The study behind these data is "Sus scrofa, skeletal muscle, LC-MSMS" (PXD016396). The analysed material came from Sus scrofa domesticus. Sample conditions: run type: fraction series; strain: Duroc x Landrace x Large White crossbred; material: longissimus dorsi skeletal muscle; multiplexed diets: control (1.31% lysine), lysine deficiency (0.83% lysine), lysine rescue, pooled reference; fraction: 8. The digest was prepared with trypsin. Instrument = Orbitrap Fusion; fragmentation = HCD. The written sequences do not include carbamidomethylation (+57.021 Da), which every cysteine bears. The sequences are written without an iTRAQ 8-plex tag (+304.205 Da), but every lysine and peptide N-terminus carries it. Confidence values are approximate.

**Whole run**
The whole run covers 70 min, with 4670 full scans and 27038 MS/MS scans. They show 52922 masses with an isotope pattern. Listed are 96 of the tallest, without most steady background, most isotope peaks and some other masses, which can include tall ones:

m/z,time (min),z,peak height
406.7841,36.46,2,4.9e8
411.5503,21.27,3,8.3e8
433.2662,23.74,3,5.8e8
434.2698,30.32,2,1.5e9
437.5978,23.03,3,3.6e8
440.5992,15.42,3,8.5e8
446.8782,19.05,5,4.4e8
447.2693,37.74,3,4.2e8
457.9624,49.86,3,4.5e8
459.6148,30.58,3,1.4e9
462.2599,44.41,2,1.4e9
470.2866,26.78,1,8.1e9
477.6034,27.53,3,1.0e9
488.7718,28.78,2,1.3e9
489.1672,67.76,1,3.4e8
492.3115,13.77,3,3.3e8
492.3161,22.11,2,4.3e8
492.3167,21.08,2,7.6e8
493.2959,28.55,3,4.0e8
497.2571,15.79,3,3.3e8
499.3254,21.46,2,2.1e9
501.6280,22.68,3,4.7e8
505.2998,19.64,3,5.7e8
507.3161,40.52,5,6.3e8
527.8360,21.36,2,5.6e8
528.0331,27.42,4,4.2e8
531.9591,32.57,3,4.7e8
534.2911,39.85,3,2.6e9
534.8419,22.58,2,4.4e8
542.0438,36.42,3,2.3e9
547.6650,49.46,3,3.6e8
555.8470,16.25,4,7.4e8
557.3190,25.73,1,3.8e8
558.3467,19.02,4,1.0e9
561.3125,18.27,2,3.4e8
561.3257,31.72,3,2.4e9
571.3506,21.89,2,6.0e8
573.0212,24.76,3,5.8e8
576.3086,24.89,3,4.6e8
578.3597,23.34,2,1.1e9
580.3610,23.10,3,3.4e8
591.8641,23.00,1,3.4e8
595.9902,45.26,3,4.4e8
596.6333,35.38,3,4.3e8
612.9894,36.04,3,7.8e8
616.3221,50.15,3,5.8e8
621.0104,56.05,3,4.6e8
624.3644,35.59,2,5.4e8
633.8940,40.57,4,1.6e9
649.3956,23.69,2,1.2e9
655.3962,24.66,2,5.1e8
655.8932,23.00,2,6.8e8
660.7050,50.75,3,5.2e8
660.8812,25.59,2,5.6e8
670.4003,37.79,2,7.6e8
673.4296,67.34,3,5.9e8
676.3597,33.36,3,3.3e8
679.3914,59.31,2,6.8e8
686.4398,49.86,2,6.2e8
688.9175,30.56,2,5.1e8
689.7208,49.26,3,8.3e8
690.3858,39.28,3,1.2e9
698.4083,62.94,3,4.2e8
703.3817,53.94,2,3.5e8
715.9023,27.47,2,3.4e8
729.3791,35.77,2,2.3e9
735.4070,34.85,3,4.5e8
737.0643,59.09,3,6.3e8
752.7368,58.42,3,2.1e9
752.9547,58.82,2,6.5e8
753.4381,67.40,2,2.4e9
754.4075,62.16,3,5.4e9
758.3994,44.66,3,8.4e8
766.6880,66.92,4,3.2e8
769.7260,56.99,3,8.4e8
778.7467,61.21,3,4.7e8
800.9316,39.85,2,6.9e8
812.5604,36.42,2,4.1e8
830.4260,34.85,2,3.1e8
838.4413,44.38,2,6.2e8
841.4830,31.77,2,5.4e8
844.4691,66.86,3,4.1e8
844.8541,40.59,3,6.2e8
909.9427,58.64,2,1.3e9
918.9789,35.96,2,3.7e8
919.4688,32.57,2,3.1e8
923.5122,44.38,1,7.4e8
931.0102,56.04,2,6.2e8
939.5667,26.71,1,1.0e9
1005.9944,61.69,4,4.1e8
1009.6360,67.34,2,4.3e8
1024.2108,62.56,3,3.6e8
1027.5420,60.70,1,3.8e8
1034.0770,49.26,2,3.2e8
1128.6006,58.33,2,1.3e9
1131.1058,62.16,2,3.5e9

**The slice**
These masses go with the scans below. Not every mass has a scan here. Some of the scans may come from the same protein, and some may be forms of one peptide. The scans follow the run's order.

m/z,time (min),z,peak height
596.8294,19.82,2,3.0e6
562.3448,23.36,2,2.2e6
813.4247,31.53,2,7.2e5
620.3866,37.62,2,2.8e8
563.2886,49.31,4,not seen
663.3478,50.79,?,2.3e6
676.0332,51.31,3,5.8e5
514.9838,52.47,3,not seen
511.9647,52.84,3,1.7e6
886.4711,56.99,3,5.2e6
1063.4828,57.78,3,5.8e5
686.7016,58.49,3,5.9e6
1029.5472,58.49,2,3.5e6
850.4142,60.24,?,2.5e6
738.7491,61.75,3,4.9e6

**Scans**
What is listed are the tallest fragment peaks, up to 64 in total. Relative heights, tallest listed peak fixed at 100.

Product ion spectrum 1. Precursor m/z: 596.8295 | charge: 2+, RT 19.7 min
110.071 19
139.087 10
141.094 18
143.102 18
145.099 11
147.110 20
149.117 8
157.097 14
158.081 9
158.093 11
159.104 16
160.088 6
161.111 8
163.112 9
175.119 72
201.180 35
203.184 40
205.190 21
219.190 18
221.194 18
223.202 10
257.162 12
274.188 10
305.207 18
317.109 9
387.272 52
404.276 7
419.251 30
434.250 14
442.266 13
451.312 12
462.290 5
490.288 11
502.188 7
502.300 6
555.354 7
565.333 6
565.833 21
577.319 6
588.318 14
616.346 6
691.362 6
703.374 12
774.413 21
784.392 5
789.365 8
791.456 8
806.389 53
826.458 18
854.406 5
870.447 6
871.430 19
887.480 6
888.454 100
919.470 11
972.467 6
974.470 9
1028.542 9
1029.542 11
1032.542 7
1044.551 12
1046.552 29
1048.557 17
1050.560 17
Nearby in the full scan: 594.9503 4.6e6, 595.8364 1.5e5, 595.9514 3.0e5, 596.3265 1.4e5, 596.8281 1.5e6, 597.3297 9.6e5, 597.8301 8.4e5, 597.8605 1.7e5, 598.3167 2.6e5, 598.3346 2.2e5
ID: NASNDIVR
Est. probability: 99%
Next best: none found
From: 26S proteasome non-ATPase regulatory subunit 1 (PSMD1, A0A0B8RTB9)
Assignments:
175.12 y1 +R
274.19 y2 +V
387.27 y3 +I
502.30 y4 +D
616.35 y5 +N
703.37 y6 +S
774.41 y7 +A
419.25 b1 +N
490.29 b2 +A
577.32 b3 +S
691.36 b4 +N
806.39 b5 +D
919.47 b6 +I
158.09 y1-NH3
257.16 y2-NH3
789.37 b5-NH3
462.29 a2
588.32 p-NH3^2+
317.11 int(SND)

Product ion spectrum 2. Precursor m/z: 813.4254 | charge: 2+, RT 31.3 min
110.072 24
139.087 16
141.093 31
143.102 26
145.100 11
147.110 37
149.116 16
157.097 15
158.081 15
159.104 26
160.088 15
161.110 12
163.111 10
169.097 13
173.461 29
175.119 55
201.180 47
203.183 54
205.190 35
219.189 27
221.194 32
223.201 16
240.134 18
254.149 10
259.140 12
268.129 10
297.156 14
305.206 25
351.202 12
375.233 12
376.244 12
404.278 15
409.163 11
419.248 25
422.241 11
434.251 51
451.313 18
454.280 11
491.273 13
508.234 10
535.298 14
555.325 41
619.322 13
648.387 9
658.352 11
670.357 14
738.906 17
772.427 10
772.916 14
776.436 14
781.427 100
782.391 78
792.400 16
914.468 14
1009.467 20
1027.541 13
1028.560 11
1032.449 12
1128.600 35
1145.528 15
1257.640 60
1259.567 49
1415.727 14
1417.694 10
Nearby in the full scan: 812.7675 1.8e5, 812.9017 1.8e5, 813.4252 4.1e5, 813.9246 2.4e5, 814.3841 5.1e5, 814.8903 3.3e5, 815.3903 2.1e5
ID: ETLQQM(+15.99)AEVTR
Est. probability: 65%
Next best: other (35%)
From: PRKCSH beta subunit of glucosidase II (PRKCSH, A0A8D1B299), if the peptide is right
Assignments:
175.12 y1 +R
375.23 y3 +VT
434.25 b1 +E
535.30 b2 +T
648.39 b3 +L
776.44 b4 +Q
259.14 y2-NH3
658.35 y6-CH4SO
914.47 y8-CH4SO
1027.54 y9-CH4SO
1128.60 y10-CH4SO
781.43 p-CH4SO^2+

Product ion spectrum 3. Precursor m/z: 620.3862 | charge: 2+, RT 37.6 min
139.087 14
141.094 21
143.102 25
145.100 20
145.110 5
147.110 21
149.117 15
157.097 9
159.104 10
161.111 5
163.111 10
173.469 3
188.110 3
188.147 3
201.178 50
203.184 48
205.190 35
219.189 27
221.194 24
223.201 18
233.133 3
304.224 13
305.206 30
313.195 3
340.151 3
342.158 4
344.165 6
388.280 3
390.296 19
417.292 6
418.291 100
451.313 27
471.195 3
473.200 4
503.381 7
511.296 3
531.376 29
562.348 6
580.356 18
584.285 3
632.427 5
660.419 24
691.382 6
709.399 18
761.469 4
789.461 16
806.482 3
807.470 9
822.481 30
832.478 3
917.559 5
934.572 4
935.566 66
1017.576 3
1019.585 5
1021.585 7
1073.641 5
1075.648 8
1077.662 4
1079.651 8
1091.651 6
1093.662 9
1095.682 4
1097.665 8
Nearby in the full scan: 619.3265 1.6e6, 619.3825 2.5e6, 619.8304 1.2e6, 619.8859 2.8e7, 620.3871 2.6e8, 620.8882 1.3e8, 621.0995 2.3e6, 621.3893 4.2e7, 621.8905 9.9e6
ID: no peptide assigned

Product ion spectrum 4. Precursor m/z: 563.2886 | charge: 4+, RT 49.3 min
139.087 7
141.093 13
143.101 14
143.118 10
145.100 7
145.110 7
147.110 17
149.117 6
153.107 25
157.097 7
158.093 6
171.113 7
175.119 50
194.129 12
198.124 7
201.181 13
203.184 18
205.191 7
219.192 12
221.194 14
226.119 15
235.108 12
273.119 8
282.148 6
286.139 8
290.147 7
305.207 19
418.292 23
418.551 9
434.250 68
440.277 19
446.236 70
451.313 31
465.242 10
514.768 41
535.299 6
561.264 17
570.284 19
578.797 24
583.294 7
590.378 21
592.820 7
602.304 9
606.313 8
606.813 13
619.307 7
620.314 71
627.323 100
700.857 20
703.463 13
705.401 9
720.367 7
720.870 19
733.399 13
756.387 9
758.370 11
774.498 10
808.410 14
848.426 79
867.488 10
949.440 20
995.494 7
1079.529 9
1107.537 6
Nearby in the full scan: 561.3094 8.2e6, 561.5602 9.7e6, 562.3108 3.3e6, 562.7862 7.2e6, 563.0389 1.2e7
ID: unidentified

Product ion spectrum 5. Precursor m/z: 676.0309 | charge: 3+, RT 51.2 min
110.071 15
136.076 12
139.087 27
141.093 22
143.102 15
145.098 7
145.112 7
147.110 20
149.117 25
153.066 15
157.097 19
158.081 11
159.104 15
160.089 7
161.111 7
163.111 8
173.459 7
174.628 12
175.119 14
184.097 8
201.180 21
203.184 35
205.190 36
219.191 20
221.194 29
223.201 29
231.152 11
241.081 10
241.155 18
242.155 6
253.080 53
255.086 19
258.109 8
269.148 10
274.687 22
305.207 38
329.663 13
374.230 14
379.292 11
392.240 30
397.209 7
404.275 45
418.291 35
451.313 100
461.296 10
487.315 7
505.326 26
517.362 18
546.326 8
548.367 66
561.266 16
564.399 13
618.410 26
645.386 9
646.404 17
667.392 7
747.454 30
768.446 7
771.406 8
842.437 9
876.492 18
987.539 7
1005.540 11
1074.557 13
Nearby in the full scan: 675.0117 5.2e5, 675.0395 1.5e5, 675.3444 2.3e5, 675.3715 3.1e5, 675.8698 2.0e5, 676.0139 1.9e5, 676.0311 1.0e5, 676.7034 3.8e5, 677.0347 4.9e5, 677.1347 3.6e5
ID: none found

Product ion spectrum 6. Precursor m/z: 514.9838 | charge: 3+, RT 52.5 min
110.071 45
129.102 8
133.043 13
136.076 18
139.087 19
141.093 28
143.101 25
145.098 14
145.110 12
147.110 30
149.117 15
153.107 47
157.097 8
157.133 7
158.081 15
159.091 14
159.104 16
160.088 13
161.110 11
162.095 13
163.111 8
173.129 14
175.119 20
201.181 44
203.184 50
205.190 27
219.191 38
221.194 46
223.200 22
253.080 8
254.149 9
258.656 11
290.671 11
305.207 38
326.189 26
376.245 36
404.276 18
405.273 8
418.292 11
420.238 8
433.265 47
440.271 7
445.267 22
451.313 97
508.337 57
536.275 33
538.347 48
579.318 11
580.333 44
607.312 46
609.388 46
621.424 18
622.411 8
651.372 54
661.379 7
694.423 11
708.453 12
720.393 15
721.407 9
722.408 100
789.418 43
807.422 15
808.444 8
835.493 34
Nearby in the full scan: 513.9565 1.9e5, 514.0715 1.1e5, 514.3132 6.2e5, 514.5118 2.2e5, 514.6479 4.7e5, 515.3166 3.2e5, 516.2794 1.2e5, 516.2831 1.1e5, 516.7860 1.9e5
ID: QFAALVASK
Est. probability: 99%
Next best: none found
From: 26S proteasome non-ATPase regulatory subunit 1 (PSMD1, A0A0B8RTB9)
Assignments:
451.31 y1 +K
538.35 y2 +S
609.39 y3 +A
708.45 y4 +V
433.27 b1 +Q
580.33 b2 +F
651.37 b3 +A
722.41 b4 +A
835.49 b5 +L
405.27 a1

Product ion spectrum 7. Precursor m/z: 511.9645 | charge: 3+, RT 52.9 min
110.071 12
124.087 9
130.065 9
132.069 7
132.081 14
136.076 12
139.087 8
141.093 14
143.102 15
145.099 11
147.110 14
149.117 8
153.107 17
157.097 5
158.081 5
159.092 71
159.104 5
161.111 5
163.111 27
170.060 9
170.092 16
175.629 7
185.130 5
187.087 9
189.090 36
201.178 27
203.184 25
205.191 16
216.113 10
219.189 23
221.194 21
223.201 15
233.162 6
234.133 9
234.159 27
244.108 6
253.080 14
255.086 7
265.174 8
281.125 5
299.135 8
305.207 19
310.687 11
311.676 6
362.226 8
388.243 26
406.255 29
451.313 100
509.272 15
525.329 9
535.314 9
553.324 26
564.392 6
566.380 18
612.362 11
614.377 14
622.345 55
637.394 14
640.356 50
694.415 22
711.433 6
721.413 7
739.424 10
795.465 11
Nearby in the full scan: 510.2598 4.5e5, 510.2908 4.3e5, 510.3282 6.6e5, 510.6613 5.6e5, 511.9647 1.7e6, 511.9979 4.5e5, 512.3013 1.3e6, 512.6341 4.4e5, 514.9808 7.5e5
ID: TFSVTGWK
Est. probability: 99%
Next best: none found
From: Kynurenine--oxoglutarate transaminase 3 (KYAT3, A0A8D1N135)
Assignments:
451.31 y1 +K
637.39 y2 +W
694.42 y3 +G
795.47 y4 +T
406.26 b1 +T
553.32 b2 +F
640.36 b3 +S
739.42 b4 +V
310.69 y2-NH3^2+
535.31 b2-H2O
622.35 b3-H2O
721.41 b4-H2O
525.33 a2
612.36 a3
711.43 a4
216.11 int(GW-CO)
244.11 int(GW)
159.09 imm. W

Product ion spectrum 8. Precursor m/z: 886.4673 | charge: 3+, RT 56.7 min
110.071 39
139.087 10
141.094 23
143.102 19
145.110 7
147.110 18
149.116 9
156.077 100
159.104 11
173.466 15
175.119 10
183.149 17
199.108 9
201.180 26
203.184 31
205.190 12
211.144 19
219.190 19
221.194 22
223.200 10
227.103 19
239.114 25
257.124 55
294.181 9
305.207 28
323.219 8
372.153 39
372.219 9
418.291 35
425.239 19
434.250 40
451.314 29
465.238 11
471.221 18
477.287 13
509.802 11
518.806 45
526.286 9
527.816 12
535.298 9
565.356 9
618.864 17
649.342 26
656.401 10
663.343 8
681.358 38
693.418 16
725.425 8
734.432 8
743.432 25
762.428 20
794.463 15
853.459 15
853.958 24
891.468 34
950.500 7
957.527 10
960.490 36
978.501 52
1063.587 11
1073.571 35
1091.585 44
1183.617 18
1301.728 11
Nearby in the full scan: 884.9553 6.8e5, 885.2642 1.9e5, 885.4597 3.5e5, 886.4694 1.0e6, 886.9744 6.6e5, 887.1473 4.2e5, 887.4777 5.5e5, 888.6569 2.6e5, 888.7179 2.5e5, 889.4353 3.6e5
ID: ITHSPLTICFPEYTGANK
Est. probability: 99%
Next best: none found
From: Guanine nucleotide-binding protein G(i) subunit alpha-2 (GNAI2, Q06AS6)
Assignments:
451.31 y1 +K
565.36 y2 +N
693.42 y4 +GA
794.46 y5 +T
957.53 y6 +Y
1183.62 y8 +PE
418.29 b1 +I
656.40 b3 +TH
743.43 b4 +S
372.22 b4^2+
477.29 b6^2+ +PL
527.82 b7^2+ +T
725.43 b4-H2O
518.81 b7-H2O^2+
110.07 imm. H

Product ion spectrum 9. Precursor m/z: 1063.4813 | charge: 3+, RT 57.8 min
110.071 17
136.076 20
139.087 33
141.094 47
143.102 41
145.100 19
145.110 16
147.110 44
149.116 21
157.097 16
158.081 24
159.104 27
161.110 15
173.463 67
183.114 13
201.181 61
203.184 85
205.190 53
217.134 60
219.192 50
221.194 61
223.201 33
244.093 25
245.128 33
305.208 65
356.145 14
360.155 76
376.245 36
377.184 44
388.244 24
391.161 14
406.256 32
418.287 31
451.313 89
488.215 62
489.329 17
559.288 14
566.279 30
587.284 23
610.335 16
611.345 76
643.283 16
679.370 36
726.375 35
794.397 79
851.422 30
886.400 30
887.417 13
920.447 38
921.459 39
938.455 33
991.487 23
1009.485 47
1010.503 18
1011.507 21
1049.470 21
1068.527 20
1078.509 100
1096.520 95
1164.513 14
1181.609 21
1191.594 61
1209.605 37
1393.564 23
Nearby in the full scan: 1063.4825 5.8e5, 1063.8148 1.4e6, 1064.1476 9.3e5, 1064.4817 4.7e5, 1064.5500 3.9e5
ID: TCLDGSASIPFDQVNDDYCDCK
Est. probability: 99%
Next best: none found
From: PRKCSH beta subunit of glucosidase II (PRKCSH, A0A8D1B299)
Assignments:
451.31 y1 +K
611.35 y2 +C
726.38 y3 +D
886.40 y4 +C
1049.47 y5 +Y
1164.51 y6 +D
1393.56 y8 +ND
406.26 b1 +T
679.37 b3 +CL
794.40 b4 +D
851.42 b5 +G
938.46 b6 +S
1009.49 b7 +A
1096.52 b8 +S
1209.61 b9 +I
920.45 b6-H2O
991.49 b7-H2O
1078.51 b8-H2O
1191.59 b9-H2O
1068.53 a8
1181.61 a9
360.16 int(PFD)
391.16 int(FDQ)
488.22 int(PFDQ)
587.28 int(PFDQV)
136.08 imm. Y

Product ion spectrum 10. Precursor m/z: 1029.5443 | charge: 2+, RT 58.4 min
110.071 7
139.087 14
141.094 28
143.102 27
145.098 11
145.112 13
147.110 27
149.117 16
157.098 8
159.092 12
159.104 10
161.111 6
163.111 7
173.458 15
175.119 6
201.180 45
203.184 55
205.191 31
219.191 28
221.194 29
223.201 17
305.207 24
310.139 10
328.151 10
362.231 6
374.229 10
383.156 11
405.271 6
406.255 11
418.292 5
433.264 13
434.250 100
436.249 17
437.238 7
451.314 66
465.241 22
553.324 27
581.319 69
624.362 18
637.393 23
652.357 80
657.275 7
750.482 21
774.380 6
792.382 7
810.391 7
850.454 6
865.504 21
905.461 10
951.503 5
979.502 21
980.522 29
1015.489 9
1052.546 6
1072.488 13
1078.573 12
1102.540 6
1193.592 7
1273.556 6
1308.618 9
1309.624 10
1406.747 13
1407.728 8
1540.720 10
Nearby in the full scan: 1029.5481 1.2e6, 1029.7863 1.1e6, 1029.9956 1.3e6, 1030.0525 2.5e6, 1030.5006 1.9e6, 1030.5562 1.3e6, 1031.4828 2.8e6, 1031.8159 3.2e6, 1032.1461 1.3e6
ID: EFAPTEVN(+0.98)DIWK
Est. probability: 99%
Next best: none found
From: BBSome complex member BBS5 (KLHL41, A0A8D0JKT1)
Assignments:
451.31 y1 +K
637.39 y2 +W
750.48 y3 +I
865.50 y4 +D
980.52 y5 +N(+0.98)
1406.75 y9
434.25 b1 +E
581.32 b2 +F
652.36 b3 +A
850.45 b5 +PT
979.50 b6 +E
1078.57 b7 +V
1193.59 b8 +N(+0.98)
1308.62 b9 +D
406.26 a1
553.32 a2
624.36 a3
951.50 a6
310.14 int(PTE-H2O)
328.15 int(PTE)
159.09 imm. W
1309.62 b9 13C

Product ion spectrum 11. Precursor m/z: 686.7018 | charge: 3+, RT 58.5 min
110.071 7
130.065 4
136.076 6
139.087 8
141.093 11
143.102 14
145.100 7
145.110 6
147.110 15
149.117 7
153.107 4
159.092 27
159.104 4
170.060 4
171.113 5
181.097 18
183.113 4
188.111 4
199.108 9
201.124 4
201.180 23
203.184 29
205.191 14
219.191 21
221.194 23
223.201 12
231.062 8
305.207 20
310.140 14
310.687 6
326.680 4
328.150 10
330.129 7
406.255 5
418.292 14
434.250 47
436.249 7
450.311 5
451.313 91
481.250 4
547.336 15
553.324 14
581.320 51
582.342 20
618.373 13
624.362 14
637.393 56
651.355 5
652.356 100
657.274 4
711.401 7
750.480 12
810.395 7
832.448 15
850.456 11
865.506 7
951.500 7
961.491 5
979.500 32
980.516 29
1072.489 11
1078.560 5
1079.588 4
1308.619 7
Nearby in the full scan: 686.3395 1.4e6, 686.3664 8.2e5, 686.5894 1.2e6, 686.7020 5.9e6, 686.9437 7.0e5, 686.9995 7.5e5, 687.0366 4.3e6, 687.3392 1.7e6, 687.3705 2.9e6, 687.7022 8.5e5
Same neutral mass as scan 10, at another charge and at about the same time. The peaks in common include that scan's b6, b7, b9, y1, y2, y3, y4 and y5.
ID: EFAPTEVN(+0.98)DIWK
Est. probability: 99%
Next best: none found
From: BBSome complex member BBS5 (KLHL41, A0A8D0JKT1)
Assignments:
451.31 y1 +K
637.39 y2 +W
750.48 y3 +I
865.51 y4 +D
980.52 y5 +N(+0.98)
1079.59 y6 +V
434.25 b1 +E
581.32 b2 +F
652.36 b3 +A
850.46 b5 +PT
979.50 b6 +E
1078.56 b7 +V
1308.62 b9 +N(+0.98)D
310.69 y2-NH3^2+
832.45 b5-H2O
961.49 b6-H2O
406.26 a1
553.32 a2
624.36 a3
951.50 a6
171.11 int(PT-CO)
181.10 int(PT-H2O)
199.11 int(PT)
231.06 int(N(+0.98)D)
310.14 int(PTE-H2O)
328.15 int(PTE)
330.13 int(VN(+0.98)D)
159.09 imm. W

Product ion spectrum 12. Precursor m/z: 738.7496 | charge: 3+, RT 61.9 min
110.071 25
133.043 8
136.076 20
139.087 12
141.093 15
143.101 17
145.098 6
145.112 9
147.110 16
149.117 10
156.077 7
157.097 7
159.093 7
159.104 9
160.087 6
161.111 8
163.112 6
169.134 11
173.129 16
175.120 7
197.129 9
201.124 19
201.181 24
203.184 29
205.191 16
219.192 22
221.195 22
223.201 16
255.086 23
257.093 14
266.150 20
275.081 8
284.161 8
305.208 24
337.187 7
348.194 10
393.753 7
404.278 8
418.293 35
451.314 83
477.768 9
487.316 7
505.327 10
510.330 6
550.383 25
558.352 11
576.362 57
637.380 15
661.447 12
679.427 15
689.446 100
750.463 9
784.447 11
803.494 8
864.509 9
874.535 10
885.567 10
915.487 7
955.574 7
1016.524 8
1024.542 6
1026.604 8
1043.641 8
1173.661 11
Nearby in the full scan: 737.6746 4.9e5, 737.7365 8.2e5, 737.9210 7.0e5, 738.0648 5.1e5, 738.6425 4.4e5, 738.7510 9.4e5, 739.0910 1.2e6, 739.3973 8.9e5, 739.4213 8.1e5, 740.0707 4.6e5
ID: LSAIPVSAFCNAEVK
Est. probability: 99%
Next best: none found
From: Kynurenine--oxoglutarate transaminase 3 (KYAT3, A0A8D1N135)
Assignments:
451.31 y1 +K
550.38 y2 +V
679.43 y3 +E
750.46 y4 +A
864.51 y5 +N
1024.54 y6 +C
418.29 b1 +L
505.33 b2 +S
576.36 b3 +A
689.45 b4 +I
885.57 b6 +PV
1043.64 b8 +SA
487.32 b2-H2O
558.35 b3-H2O
266.15 int(PVS-H2O)
284.16 int(PVS)
133.04 imm. C(cam)

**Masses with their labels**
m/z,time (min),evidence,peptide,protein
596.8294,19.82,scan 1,NASNDIVR,PSMD1
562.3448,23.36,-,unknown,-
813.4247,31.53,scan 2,ETLQQM(+15.99)AEVTR (uncertain),"PRKCSH, if the peptide is right"
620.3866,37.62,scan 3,unknown,-
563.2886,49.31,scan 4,unknown,-
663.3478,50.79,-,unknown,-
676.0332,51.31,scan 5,unknown,-
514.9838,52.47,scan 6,QFAALVASK,PSMD1
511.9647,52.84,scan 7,TFSVTGWK,KYAT3
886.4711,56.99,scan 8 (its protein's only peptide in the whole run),ITHSPLTICFPEYTGANK,GNAI2 (rests on one peptide)
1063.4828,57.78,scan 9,TCLDGSASIPFDQVNDDYCDCK,PRKCSH
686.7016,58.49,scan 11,EFAPTEVN(+0.98)DIWK,KLHL41
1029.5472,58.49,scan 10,EFAPTEVN(+0.98)DIWK,KLHL41
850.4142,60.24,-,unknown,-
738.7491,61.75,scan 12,LSAIPVSAFCNAEVK,KYAT3

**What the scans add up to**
- Scans 1 and 6: 2 peptides of 26S proteasome non-ATPase regulatory subunit 1 (PSMD1, A0A0B8RTB9). These scans cover residues 58-66 and 467-474 of its 953 residues.
- Scans 7 and 12: 2 peptides of Kynurenine--oxoglutarate transaminase 3 (KYAT3, A0A8D1N135). These scans cover residues 371-378 and 498-512 of its 545 residues.